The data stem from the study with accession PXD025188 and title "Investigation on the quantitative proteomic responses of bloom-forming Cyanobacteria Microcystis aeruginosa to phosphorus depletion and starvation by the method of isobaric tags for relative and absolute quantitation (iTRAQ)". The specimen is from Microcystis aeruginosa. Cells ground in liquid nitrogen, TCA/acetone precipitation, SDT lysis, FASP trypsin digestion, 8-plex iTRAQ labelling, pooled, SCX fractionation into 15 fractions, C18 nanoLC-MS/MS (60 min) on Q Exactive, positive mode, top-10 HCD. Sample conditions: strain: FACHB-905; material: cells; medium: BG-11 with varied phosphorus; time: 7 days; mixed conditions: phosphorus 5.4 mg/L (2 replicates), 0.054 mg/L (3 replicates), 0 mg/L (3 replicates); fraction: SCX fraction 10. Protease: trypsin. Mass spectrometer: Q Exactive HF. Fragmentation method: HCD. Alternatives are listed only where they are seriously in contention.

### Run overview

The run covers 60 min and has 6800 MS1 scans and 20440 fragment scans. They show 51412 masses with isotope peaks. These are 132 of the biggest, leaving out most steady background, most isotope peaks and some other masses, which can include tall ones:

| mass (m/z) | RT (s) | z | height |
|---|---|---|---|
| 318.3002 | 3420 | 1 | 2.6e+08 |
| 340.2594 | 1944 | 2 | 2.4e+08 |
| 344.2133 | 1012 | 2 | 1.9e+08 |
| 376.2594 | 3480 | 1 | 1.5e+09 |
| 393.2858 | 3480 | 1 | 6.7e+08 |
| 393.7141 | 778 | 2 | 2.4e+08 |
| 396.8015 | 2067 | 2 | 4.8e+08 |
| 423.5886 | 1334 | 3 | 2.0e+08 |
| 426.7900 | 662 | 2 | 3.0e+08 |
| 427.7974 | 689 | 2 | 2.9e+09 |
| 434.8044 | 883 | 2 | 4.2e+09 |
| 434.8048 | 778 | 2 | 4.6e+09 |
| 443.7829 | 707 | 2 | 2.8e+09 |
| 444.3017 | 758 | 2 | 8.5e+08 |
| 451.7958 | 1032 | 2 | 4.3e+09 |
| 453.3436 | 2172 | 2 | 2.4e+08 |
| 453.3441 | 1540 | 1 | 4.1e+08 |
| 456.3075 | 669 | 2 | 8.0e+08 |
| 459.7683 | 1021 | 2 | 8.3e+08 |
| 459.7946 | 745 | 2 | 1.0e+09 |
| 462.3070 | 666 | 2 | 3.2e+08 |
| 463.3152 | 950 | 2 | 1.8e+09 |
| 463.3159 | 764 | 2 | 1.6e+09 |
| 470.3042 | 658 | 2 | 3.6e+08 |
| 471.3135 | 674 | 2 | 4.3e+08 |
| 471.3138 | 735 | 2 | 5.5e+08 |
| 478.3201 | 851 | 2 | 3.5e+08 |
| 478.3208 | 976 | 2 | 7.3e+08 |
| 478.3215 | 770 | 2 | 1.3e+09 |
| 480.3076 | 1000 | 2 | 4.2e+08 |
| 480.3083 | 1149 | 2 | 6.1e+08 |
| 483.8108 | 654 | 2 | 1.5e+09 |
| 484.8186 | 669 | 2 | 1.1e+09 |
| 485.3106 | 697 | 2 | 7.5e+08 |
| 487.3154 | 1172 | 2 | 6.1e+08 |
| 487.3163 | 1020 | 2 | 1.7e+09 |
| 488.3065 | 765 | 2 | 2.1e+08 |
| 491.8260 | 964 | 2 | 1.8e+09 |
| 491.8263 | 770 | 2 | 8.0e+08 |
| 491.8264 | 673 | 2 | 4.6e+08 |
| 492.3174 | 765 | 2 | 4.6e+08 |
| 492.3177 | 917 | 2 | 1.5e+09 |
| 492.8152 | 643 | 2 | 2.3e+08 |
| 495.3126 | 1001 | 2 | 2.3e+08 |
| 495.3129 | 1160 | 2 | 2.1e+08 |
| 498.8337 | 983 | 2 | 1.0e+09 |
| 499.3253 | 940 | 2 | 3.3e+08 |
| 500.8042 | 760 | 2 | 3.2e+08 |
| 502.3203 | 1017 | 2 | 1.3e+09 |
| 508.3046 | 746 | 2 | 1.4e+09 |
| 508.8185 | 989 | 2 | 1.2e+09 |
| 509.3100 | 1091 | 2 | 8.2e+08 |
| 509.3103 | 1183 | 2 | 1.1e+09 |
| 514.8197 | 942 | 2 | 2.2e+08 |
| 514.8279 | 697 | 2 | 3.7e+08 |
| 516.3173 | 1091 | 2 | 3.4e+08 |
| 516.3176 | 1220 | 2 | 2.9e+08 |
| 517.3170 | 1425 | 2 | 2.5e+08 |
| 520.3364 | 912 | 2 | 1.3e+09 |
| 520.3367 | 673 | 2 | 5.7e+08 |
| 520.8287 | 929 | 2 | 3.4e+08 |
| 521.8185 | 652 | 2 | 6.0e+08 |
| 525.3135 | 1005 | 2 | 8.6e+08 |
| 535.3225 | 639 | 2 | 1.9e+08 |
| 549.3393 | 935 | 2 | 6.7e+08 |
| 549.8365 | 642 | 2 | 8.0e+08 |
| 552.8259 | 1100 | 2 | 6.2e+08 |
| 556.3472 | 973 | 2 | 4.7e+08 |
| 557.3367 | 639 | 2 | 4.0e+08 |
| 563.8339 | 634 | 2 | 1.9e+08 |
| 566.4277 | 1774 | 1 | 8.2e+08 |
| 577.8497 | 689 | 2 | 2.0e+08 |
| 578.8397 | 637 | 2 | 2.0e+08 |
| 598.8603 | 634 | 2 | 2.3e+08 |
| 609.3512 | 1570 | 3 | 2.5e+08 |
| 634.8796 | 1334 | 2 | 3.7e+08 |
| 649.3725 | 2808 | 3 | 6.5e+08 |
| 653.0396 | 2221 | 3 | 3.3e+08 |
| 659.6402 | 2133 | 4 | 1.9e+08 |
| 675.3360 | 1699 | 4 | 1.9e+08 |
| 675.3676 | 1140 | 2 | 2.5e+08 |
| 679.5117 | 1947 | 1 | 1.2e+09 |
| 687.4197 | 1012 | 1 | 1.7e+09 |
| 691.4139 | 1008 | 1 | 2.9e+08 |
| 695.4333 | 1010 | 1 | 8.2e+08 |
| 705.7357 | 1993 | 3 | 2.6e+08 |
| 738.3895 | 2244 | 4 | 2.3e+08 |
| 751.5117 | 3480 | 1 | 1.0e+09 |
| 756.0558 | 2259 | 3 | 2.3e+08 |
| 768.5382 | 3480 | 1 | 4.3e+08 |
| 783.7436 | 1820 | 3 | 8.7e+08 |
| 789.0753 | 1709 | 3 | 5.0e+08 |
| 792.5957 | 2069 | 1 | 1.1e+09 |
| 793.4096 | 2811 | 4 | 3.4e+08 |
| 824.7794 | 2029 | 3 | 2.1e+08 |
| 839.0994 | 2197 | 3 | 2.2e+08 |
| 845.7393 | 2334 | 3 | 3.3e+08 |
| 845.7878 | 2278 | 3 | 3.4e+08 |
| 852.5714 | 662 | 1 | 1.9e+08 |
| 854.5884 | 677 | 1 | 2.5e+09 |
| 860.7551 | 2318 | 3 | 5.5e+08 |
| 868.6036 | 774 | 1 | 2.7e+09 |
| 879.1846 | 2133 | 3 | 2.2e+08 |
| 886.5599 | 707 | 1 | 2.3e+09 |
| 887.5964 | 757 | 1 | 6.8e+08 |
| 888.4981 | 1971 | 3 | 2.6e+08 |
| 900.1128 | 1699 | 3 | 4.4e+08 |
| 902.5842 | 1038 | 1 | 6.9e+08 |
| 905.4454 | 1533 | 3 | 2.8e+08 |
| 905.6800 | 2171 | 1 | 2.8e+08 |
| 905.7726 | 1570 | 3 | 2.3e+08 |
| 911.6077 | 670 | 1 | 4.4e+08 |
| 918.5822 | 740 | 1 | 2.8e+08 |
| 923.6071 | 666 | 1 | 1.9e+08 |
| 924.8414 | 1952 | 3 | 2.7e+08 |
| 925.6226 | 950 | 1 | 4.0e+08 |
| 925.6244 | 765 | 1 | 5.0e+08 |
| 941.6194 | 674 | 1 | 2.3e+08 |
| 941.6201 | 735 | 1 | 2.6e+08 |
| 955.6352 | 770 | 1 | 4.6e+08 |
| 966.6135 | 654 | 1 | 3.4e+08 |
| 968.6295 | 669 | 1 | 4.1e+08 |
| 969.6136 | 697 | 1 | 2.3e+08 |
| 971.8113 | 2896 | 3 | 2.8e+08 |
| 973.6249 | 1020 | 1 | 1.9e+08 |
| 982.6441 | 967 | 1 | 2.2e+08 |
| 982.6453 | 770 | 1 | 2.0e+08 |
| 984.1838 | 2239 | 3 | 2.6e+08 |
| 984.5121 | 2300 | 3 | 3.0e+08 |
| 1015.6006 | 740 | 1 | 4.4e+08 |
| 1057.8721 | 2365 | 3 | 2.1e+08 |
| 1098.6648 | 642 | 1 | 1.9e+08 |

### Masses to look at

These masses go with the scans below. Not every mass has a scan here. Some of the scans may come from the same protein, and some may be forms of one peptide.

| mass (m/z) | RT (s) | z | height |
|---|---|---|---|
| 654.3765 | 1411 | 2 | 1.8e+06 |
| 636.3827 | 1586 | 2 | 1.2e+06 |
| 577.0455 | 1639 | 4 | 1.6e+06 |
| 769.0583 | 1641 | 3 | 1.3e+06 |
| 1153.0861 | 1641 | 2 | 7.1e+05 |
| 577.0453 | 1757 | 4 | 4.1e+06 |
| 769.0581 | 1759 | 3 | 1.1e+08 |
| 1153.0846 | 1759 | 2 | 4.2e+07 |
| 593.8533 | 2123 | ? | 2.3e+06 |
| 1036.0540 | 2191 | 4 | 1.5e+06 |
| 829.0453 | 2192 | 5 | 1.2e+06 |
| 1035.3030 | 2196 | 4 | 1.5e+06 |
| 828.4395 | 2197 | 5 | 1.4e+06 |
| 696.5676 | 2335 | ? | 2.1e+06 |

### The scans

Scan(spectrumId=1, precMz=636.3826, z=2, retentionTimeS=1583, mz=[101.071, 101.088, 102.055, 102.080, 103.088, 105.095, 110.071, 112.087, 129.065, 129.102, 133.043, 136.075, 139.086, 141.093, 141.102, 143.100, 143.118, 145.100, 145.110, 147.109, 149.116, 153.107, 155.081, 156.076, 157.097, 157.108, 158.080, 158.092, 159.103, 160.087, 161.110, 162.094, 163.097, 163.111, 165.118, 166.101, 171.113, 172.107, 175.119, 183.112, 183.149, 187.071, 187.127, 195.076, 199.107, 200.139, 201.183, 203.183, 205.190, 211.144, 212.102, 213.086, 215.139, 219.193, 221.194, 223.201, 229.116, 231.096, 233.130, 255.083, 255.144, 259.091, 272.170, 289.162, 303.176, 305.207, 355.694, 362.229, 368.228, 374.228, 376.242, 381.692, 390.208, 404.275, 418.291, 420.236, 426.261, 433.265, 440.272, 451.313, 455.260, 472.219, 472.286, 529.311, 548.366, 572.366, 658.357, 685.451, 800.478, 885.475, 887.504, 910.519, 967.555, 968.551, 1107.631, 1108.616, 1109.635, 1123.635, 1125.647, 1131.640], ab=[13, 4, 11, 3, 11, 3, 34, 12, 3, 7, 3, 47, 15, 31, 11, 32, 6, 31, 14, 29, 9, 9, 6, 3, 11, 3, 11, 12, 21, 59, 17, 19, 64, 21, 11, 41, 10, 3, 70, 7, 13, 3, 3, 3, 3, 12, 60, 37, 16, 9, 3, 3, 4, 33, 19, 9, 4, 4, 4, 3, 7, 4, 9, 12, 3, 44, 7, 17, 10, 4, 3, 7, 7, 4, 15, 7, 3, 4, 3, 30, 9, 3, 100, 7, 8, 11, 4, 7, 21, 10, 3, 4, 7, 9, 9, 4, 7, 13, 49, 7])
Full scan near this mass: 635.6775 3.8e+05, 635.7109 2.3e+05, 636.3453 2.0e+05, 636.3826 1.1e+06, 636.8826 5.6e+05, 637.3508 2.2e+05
Possible sequences:
* (itraq8)-GPIIDSPIR 0.98
Source protein: Uroporphyrinogen decarboxylase (hemE, B0JL12)
Fragment ions: 112.087: imm. R-NH3, 157.108: y1-H2O, 158.092: y1-NH3, 175.119: y1, 362.229: b1, 368.228: y3-NH3, 455.260: y4-NH3, 472.286: y4, 572.366: b3, 685.451: b4, 800.478: b5, 887.504: b6, 910.519: y8

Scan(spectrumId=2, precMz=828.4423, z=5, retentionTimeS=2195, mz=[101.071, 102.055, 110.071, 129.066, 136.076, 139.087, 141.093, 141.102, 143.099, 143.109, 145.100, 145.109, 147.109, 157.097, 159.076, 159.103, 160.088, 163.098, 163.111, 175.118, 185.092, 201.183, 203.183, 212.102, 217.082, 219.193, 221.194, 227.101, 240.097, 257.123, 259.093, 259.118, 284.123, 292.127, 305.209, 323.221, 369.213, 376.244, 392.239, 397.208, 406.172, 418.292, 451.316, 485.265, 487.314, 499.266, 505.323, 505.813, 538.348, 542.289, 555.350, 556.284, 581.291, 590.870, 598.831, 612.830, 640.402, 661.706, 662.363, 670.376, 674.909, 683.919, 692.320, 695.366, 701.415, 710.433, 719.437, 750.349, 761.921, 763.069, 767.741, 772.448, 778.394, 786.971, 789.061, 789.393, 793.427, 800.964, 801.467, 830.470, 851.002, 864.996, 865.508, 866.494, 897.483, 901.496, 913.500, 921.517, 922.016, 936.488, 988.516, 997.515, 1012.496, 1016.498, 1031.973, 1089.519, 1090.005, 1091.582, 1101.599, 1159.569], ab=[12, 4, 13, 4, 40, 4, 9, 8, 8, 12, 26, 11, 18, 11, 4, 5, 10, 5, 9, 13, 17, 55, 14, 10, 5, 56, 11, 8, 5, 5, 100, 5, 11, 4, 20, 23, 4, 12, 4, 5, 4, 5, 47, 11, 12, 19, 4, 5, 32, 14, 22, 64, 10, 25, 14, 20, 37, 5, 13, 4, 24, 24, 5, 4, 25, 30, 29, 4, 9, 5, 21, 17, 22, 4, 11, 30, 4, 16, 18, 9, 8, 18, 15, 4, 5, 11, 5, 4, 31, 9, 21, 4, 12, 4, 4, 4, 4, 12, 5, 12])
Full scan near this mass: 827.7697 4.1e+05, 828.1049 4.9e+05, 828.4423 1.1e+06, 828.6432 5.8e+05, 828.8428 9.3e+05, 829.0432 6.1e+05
Possible sequences:
* (itraq8)-K(itraq8)C(cam)LVAVSAYGANPSPEGLESAQQALSEAYSK(itraq8) 0.99
Source protein: Small ribosomal subunit protein bS20 (rpsT, B0JGK4)
Fragment ions: 101.071: imm. Q, 102.055: imm. E, 136.076: imm. Y, 284.123: int(PEG), 292.127: int(AYG), 305.209: whole tag, 397.208: int(PEGL), 406.172: int(YGAN), 451.316: y1, 505.813: b3++, 538.348: y2, 555.350: b4++, 581.291: int(PSPEGL), 590.870: b5++, 640.402: b6++, 674.909: b7-H2O++, 683.919: b7++, 701.415: y3, 710.433: b8-H2O++, 719.437: b8++, 772.448: y4, 800.964: b9++, 801.467: b9++ M+1, 864.996: b11++, 901.496: y5, 913.500: b12-NH3++, 922.016: b12++, 988.516: y6, 1101.599: y7

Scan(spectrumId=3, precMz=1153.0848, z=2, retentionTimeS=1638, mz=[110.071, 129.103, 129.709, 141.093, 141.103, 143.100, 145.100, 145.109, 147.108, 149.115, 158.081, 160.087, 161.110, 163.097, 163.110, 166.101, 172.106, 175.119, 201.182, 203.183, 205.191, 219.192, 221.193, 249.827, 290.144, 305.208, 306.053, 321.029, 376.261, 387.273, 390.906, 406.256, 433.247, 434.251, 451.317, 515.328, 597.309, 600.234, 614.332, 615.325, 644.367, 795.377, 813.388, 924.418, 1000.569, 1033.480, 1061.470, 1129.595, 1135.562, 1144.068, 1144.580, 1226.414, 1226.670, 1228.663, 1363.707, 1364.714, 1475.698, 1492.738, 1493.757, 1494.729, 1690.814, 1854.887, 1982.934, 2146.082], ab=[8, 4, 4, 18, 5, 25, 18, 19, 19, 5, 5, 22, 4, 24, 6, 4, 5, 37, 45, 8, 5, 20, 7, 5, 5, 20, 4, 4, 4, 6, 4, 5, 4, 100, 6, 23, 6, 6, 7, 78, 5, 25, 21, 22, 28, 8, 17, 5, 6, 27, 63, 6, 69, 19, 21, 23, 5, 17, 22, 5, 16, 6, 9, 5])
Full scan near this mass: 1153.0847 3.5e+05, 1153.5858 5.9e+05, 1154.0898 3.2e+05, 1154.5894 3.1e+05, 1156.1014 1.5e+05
Possible sequences:
* (itraq8)-EYTDEHPEGTVVEQLVR 0.99
Source protein: Protein GrpE (grpE, B0JN66)
Fragment ions: 110.071: imm. H, 175.119: y1, 305.208: whole tag, 387.273: y3, 406.256: a1, 434.251: b1, 515.328: y4, 597.309: b2, 644.367: y5, 795.377: b4-H2O, 813.388: b4, 924.418: b5-H2O, 1000.569: y9, 1061.470: b6-H2O, 1129.595: y10, 1144.068: precursor-H2O++, 1144.580: precursor-NH3++, 1226.670: y11, 1363.707: y12, 1364.714: y12 M+1, 1492.738: y13, 1690.814: y15-H2O, 1854.887: y16-NH3

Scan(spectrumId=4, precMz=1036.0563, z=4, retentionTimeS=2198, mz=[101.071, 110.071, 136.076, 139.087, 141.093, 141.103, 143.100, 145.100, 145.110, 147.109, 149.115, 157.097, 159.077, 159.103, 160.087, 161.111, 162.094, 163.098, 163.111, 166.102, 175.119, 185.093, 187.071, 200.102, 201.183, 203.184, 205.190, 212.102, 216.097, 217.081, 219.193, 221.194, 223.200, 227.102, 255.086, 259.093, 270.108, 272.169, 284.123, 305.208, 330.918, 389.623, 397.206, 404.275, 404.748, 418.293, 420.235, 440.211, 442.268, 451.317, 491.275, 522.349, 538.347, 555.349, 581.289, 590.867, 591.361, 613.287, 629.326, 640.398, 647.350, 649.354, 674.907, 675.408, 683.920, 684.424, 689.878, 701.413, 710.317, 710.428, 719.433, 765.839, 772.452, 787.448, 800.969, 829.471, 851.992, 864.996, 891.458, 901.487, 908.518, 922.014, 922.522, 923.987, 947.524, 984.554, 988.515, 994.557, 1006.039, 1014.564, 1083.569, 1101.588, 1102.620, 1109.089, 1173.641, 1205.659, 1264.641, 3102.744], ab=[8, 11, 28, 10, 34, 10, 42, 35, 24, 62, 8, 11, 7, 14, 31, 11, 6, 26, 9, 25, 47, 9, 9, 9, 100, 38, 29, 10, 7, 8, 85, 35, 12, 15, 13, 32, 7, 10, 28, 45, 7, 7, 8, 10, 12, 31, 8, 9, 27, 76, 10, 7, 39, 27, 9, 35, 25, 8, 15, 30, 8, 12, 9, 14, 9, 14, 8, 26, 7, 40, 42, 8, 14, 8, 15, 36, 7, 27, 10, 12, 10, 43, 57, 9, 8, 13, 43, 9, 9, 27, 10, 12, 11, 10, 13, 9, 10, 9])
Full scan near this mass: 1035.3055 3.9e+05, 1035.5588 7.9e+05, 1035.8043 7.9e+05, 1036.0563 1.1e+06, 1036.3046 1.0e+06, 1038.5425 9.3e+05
Possible sequences:
* (itraq8)-K(itraq8)C(cam)LVAVSAYGANPSPEGLESAQQALSEAYSK(itraq8) at M+3 0.90
* (itraq8)-K(itraq8)C(cam)LVAVSAYGAN(deam)PSPEGLESAQQALSEAYSK(itraq8) at M+2 0.05
Source protein: Small ribosomal subunit protein bS20 (rpsT, B0JGK4)
Fragment ions for the first candidate: 101.071: imm. Q, 136.076: imm. Y, 284.123: int(PEG), 397.206: int(PEGL), 451.317: y1, 538.347: y2, 555.349: b4++, 581.289: int(PSPEGL), 590.867: b5++, 640.398: b6++, 674.907: b7-H2O++, 675.408: b7-NH3++, 683.920: b7++, 684.424: b7++ M+1, 701.413: y3, 710.428: b8-H2O++, 719.433: b8++, 772.452: y4, 800.969: b9++, 829.471: b10++, 864.996: b11++, 901.487: y5, 922.014: b12++, 922.522: b12++ M+1, 988.515: y6, 1101.588: y7

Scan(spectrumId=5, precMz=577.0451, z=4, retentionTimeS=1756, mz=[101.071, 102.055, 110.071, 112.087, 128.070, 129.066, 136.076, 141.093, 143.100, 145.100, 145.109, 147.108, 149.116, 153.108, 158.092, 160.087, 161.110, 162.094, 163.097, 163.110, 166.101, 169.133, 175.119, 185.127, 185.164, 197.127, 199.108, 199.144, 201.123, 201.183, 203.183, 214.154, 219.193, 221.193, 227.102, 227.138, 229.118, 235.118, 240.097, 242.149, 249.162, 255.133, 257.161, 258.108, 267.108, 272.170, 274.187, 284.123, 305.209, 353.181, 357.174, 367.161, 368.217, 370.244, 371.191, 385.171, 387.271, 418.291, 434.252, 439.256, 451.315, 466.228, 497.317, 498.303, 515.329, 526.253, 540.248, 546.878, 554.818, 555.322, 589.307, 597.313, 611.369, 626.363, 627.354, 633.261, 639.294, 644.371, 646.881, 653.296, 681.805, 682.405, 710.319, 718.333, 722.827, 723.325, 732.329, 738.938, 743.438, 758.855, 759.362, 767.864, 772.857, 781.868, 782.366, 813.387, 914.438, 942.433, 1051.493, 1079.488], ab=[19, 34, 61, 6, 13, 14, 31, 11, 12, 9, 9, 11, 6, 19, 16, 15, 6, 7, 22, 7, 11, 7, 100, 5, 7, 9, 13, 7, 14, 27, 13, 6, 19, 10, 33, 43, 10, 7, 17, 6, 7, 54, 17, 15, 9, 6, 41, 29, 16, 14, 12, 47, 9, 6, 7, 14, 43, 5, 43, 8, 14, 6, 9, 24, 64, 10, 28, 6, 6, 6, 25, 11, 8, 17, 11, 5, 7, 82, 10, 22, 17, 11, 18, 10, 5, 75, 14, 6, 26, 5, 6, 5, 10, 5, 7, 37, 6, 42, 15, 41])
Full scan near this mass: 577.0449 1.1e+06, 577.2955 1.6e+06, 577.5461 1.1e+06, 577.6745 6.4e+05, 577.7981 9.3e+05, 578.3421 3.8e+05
The same neutral mass as scan 3, in a different charge state, but 2 min later. Shared peaks include scan 3's b1, b2, b4, y1, y3, y4 and y5.
Possible sequences:
* (itraq8)-EYTDEHPEGTVVEQLVR 0.99
Source protein: Protein GrpE (grpE, B0JN66)
Fragment ions: 101.071: imm. Q, 102.055: imm. E, 110.071: imm. H, 112.087: imm. R-NH3, 136.076: imm. Y, 158.092: y1-NH3, 175.119: y1, 199.108: int(PE-CO), 199.144: int(VV), 201.123: int(TV), 214.154: int(QL-CO), 227.102: int(PE), 229.118: int(VE), 235.118: int(HP), 240.097: int(EQ-H2O), 242.149: int(QL), 257.161: y2-NH3, 258.108: int(EQ), 267.108: int(EH), 274.187: y2, 284.123: int(PEG), 305.209: whole tag, 353.181: int(EQL-H2O), 357.174: int(VEQ), 370.244: y3-NH3, 371.191: int(EQL), 385.171: int(PEGT), 387.271: y3, 434.252: b1, 497.317: y4-H2O, 498.303: y4-NH3, 515.329: y4, 540.248: b6++, 597.313: b2, 626.363: y5-H2O, 644.371: y5, 653.296: b8++, 681.805: b9++, 723.325: b10-H2O++, 732.329: b10++, 743.438: y6, 772.857: b11-H2O++, 781.868: b11++, 782.366: b11++ M+1, 813.387: b4, 914.438: a5, 942.433: b5, 1051.493: a6, 1079.488: b6

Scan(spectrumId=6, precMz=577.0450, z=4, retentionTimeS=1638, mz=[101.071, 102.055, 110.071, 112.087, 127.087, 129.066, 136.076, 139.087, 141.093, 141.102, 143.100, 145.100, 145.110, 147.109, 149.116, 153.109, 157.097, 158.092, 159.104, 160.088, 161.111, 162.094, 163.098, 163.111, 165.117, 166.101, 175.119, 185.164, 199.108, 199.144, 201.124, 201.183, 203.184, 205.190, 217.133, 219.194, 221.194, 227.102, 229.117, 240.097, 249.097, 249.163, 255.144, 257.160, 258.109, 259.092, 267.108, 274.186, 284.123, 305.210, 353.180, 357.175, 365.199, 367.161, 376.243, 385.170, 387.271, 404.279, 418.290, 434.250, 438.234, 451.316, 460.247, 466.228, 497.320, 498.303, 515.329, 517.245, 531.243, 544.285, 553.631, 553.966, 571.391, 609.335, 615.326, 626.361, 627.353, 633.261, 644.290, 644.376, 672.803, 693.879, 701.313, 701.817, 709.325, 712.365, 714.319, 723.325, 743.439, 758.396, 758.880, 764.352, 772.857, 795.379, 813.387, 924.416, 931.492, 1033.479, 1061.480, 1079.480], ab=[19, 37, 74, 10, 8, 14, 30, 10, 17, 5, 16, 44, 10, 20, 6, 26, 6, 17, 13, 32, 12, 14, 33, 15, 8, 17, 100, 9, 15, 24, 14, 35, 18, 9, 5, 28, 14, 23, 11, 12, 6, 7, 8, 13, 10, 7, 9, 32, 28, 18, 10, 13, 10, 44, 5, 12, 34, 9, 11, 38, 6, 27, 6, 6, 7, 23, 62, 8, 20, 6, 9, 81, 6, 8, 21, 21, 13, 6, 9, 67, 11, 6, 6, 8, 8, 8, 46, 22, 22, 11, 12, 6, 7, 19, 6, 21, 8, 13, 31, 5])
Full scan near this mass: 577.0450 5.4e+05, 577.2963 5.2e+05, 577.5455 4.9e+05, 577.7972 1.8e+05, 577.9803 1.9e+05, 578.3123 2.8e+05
The same precursor as scan 5, but 2 min earlier. Shared peaks include that scan's b4, b6, y1, y2, y3, y4, y5 and y6.
Possible sequences:
* (itraq8)-EYTDEHPEGTVVEQLVR 0.99
Source protein: Protein GrpE (grpE, B0JN66)
Fragment ions: 101.071: imm. Q, 102.055: imm. E, 110.071: imm. H, 112.087: imm. R-NH3, 136.076: imm. Y, 158.092: y1-NH3, 175.119: y1, 257.160: y2-NH3, 274.186: y2, 284.123: int(PEG), 305.210: whole tag, 357.175: int(VEQ), 385.170: int(PEGT), 387.271: y3, 434.250: b1, 497.320: y4-H2O, 498.303: y4-NH3, 515.329: y4, 531.243: b6-H2O++, 626.361: y5-H2O, 627.353: y5-NH3, 644.290: b8-H2O++, 644.376: y5, 672.803: b9-H2O++, 723.325: b10-H2O++, 743.439: y6, 772.857: b11-H2O++, 795.379: b4-H2O, 813.387: b4, 924.416: b5-H2O, 1061.480: b6-H2O, 1079.480: b6

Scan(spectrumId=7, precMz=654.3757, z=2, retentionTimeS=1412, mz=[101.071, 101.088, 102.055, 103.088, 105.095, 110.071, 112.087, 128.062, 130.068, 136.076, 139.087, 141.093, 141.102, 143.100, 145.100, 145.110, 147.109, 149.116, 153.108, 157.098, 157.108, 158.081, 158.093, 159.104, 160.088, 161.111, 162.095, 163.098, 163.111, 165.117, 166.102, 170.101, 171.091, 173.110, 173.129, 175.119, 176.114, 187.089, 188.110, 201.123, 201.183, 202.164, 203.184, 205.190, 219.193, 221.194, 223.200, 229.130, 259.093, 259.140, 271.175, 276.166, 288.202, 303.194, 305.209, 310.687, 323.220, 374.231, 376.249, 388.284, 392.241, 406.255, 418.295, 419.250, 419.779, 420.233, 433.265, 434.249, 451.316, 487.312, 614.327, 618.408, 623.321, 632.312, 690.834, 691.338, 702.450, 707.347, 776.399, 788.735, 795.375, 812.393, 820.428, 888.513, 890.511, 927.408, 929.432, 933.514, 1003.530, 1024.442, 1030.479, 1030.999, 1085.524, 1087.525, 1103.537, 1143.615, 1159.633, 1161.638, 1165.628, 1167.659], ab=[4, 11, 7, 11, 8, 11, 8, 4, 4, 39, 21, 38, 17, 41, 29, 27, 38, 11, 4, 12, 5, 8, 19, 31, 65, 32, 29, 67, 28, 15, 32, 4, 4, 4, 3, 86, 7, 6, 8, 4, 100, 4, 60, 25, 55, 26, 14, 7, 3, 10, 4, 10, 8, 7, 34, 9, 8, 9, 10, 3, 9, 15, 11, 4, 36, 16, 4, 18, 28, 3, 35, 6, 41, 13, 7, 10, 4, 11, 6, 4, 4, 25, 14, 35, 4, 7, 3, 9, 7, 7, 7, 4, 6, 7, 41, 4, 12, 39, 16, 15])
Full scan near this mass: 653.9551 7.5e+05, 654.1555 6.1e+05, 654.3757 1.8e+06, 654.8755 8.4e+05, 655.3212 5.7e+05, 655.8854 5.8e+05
Possible sequences:
* (itraq8)-DGETLLVTR 0.90
Source protein: Large ribosomal subunit protein uL6 (rplF, B0JHY9)
Fragment ions: 102.055: imm. E, 112.087: imm. R-NH3, 157.108: y1-H2O, 158.093: y1-NH3, 175.119: y1, 259.140: y2-NH3, 276.166: y2, 305.209: whole tag, 392.241: a1, 420.233: b1, 702.450: y6, 707.347: b4, 820.428: b5, 888.513: y8, 933.514: b6

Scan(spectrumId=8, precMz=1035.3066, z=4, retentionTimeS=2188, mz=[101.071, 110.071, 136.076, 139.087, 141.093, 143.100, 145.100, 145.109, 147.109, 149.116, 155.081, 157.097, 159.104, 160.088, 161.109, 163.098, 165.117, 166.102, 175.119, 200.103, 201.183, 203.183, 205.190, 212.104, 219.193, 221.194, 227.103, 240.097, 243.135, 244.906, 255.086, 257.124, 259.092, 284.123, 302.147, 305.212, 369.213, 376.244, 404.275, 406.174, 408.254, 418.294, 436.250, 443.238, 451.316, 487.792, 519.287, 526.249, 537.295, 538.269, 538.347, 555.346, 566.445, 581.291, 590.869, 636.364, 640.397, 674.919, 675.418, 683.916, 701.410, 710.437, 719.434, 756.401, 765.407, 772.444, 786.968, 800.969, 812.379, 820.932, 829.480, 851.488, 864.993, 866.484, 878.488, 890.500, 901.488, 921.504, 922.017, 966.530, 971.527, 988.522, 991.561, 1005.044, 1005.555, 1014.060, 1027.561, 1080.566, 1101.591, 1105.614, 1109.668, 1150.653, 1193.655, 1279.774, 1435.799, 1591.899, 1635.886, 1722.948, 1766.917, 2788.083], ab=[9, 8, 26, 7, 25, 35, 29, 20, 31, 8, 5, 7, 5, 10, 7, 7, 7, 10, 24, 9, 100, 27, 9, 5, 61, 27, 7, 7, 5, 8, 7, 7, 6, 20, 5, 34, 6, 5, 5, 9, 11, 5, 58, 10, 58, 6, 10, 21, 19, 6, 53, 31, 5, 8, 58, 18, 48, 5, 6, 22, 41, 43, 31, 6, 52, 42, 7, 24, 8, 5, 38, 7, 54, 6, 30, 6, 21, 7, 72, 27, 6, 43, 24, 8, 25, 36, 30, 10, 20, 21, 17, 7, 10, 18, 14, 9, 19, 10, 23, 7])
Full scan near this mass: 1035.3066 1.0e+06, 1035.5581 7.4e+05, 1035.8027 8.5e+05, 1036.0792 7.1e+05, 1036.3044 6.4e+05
The same neutral mass as scan 2, at another charge and at about the same time. Shared peaks include scan 2's b12++, y1, y2, y3, y4, y5, y6 and y7.
Possible sequences:
* (itraq8)-K(itraq8)C(cam)LVAVSAYGANPSPEGLESAQQALSEAYSK(itraq8) 0.99
Source protein: Small ribosomal subunit protein bS20 (rpsT, B0JGK4)
Fragment ions: 101.071: imm. Q, 136.076: imm. Y, 200.103: int(AQ), 212.104: int(NP), 227.103: int(PE), 243.135: int(LE), 257.124: int(QQ), 284.123: int(PEG), 305.212: whole tag, 451.316: y1, 526.249: int(PEGLE), 538.347: y2, 555.346: b4++, 581.291: int(PSPEGL), 590.869: b5++, 640.397: b6++, 674.919: b7-H2O++, 675.418: b7-H2O++ M+1, 683.916: b7++, 701.410: y3, 710.437: b8-H2O++, 719.434: b8++, 772.444: y4, 800.969: b9++, 829.480: b10++, 864.993: b11++, 901.488: y5, 922.017: b12++, 988.522: y6, 1005.044: b14-H2O++, 1005.555: b14-NH3++, 1014.060: b14++, 1101.591: y7

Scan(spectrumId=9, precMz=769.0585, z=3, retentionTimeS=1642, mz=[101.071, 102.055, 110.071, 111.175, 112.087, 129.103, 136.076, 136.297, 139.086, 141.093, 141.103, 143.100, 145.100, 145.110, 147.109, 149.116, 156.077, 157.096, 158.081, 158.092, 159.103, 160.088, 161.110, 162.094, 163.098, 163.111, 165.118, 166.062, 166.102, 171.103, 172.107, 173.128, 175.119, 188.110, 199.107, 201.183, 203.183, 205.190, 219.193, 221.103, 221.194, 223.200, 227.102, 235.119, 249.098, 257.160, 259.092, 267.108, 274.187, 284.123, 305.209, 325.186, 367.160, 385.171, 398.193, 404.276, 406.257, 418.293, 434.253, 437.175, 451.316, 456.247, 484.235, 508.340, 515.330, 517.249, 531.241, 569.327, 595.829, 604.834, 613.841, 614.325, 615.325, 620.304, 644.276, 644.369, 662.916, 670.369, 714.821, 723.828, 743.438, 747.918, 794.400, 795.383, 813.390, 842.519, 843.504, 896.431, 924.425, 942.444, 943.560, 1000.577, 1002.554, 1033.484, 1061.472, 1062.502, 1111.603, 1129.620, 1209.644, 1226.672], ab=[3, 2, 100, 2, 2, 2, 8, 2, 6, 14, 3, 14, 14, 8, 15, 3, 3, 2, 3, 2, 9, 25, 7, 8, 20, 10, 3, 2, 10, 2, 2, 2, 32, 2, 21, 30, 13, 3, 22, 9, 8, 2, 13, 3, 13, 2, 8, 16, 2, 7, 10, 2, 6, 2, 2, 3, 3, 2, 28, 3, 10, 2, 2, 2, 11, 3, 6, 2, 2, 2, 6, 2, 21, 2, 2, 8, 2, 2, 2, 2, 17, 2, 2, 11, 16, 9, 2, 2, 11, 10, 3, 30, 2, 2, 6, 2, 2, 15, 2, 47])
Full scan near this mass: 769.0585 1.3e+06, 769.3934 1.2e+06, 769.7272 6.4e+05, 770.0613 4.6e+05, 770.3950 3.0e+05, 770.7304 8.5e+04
The same neutral mass as scan 3, at another charge and at about the same time. Shared peaks include that scan's b1, b4, y1, y4, y5, y9, y10 and y11.
Possible sequences:
* (itraq8)-EYTDEHPEGTVVEQLVR 0.99
Source protein: Protein GrpE (grpE, B0JN66)
Fragment ions: 101.071: imm. Q, 102.055: imm. E, 110.071: imm. H, 112.087: imm. R-NH3, 136.076: imm. Y, 158.092: y1-NH3, 175.119: y1, 199.107: int(PE-CO), 227.102: int(PE), 235.119: int(HP), 249.098: int(EH-H2O), 257.160: y2-NH3, 267.108: int(EH), 274.187: y2, 284.123: int(PEG), 385.171: int(PEGT), 406.257: a1, 434.253: b1, 456.247: int(VVEQ), 515.330: y4, 531.241: b6-H2O++, 569.327: a2, 604.834: y11-H2O++, 613.841: y11++, 644.369: y5, 670.369: a3, 743.438: y6, 795.383: b4-H2O, 813.390: b4, 842.519: y7, 924.425: b5-H2O, 942.444: b5, 943.560: y8, 1000.577: y9, 1061.472: b6-H2O, 1111.603: y10-H2O, 1129.620: y10, 1209.644: y11-NH3, 1226.672: y11

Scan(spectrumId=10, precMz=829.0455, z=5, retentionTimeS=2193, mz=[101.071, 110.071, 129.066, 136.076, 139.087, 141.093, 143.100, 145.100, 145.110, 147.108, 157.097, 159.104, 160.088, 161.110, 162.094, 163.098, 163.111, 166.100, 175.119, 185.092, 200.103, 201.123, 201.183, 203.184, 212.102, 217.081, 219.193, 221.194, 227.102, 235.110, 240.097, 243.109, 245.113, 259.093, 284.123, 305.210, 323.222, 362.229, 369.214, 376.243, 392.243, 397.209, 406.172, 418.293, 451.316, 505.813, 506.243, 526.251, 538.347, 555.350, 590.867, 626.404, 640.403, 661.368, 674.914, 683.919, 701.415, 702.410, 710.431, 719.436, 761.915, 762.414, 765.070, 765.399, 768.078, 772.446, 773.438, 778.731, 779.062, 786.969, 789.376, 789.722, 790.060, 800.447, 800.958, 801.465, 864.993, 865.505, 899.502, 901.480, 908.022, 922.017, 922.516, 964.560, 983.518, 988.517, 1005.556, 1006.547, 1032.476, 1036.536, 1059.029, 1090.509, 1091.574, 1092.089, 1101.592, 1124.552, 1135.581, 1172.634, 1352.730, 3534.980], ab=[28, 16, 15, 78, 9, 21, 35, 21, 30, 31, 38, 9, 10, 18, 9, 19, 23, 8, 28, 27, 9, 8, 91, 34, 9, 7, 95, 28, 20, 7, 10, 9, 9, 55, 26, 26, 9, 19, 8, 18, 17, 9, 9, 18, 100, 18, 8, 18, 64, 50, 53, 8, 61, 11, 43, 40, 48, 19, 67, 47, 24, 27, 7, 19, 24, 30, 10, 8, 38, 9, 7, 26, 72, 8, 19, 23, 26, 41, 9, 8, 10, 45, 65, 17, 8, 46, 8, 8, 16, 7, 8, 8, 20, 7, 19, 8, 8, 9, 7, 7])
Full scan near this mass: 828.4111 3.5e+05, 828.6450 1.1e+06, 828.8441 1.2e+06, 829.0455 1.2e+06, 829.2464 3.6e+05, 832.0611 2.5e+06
Possible sequences:
* (itraq8)-K(itraq8)C(cam)LVAVSAYGANPSPEGLESAQQALSEAYSK(itraq8) at M+3 0.95
Source protein: Small ribosomal subunit protein bS20 (rpsT, B0JGK4)
Fragment ions: 101.071: imm. Q, 136.076: imm. Y, 243.109: int(GAN), 284.123: int(PEG), 305.210: whole tag, 397.209: int(PEGL), 406.172: int(YGAN), 451.316: y1, 505.813: b3++, 526.251: int(PEGLE), 538.347: y2, 555.350: b4++, 590.867: b5++, 640.403: b6++, 674.914: b7-H2O++, 683.919: b7++, 701.415: y3, 710.431: b8-H2O++, 719.436: b8++, 772.446: y4, 800.958: b9++, 801.465: b9++ M+1, 864.993: b11++, 901.480: y5, 922.017: b12++, 922.516: b12++ M+1, 988.517: y6, 1005.556: b14-NH3++, 1101.592: y7, 1172.634: y8

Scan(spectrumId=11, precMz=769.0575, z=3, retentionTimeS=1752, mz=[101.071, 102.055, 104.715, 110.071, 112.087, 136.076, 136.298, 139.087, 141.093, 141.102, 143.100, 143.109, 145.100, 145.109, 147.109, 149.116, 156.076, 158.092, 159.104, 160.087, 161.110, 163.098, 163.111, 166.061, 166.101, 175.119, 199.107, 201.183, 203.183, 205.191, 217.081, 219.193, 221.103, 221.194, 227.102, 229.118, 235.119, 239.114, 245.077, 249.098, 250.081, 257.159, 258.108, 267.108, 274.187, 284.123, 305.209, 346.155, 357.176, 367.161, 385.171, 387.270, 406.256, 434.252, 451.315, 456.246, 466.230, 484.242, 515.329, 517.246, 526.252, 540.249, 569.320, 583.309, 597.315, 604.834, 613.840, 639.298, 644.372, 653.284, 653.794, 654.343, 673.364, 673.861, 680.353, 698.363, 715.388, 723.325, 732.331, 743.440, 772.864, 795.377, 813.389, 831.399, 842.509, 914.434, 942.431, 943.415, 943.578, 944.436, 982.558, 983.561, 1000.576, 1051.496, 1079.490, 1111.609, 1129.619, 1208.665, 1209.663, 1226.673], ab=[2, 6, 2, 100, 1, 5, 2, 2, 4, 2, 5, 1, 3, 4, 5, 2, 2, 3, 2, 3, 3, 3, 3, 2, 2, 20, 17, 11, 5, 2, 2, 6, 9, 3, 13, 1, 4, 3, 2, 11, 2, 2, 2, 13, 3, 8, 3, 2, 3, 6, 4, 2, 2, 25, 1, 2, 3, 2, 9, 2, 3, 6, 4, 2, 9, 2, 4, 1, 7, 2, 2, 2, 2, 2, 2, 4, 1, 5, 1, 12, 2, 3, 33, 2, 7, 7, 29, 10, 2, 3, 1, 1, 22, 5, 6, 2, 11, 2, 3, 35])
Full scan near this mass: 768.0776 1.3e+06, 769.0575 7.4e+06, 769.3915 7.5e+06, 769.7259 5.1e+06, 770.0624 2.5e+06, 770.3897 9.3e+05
Same neutral mass as scan 6, in a different charge state, but 2 min later. The peaks in common include that scan's b4, b6, y1, y2, y3, y4, y5 and y6.
Possible sequences:
* (itraq8)-EYTDEHPEGTVVEQLVR 0.99
Source protein: Protein GrpE (grpE, B0JN66)
Fragment ions: 101.071: imm. Q, 102.055: imm. E, 110.071: imm. H, 112.087: imm. R-NH3, 136.076: imm. Y, 158.092: y1-NH3, 175.119: y1, 199.107: int(PE-CO), 217.081: int(TD), 227.102: int(PE), 229.118: int(VE), 235.119: int(HP), 239.114: int(EH-CO), 245.077: int(DE), 249.098: int(EH-H2O), 257.159: y2-NH3, 258.108: int(EQ), 267.108: int(EH), 274.187: y2, 284.123: int(PEG), 357.176: int(VEQ), 385.171: int(PEGT), 387.270: y3, 406.256: a1, 434.252: b1, 456.246: int(VVEQ), 484.242: int(PEGTV), 515.329: y4, 540.249: b6++, 569.320: a2, 583.309: int(PEGTVV), 597.315: b2, 604.834: y11-H2O++, 613.840: y11++, 644.372: y5, 673.364: y12-H2O++, 673.861: y12-NH3++, 680.353: b3-H2O, 698.363: b3, 723.325: b10-H2O++, 732.331: b10++, 743.440: y6, 772.864: b11-H2O++, 795.377: b4-H2O, 813.389: b4, 831.399: b12++, 842.509: y7, 914.434: a5, 942.431: b5, 982.558: y9-H2O, 983.561: y9-NH3, 1000.576: y9, 1051.496: a6, 1079.490: b6, 1111.609: y10-H2O, 1129.619: y10, 1208.665: y11-H2O, 1209.663: y11-H2O M+1, 1226.673: y11

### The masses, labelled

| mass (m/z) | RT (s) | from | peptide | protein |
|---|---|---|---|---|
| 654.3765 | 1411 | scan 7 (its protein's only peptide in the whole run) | (itraq8)-DGETLLVTR | rplF (rests on one peptide) |
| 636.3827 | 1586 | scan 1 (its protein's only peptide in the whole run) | (itraq8)-GPIIDSPIR | hemE (rests on one peptide) |
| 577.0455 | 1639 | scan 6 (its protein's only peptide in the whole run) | (itraq8)-EYTDEHPEGTVVEQLVR | grpE (rests on one peptide) |
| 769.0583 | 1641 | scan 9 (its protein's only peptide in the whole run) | (itraq8)-EYTDEHPEGTVVEQLVR | grpE (rests on one peptide) |
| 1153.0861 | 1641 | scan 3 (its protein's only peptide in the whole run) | (itraq8)-EYTDEHPEGTVVEQLVR | grpE (rests on one peptide) |
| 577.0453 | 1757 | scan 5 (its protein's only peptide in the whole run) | (itraq8)-EYTDEHPEGTVVEQLVR | grpE (rests on one peptide) |
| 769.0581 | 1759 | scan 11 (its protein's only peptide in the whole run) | (itraq8)-EYTDEHPEGTVVEQLVR | grpE (rests on one peptide) |
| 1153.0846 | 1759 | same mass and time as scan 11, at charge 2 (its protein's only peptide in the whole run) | (itraq8)-EYTDEHPEGTVVEQLVR | grpE (rests on one peptide) |
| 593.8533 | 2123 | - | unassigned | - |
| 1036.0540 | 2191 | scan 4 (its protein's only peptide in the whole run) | (itraq8)-K(itraq8)C(cam)LVAVSAYGANPSPEGLESAQQALSEAYSK(itraq8) at M+3 | rpsT (rests on one peptide) |
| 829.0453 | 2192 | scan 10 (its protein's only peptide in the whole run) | (itraq8)-K(itraq8)C(cam)LVAVSAYGANPSPEGLESAQQALSEAYSK(itraq8) at M+3 | rpsT (rests on one peptide) |
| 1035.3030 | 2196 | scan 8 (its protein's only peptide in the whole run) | (itraq8)-K(itraq8)C(cam)LVAVSAYGANPSPEGLESAQQALSEAYSK(itraq8) | rpsT (rests on one peptide) |
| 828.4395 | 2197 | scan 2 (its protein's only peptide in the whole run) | (itraq8)-K(itraq8)C(cam)LVAVSAYGANPSPEGLESAQQALSEAYSK(itraq8) | rpsT (rests on one peptide) |
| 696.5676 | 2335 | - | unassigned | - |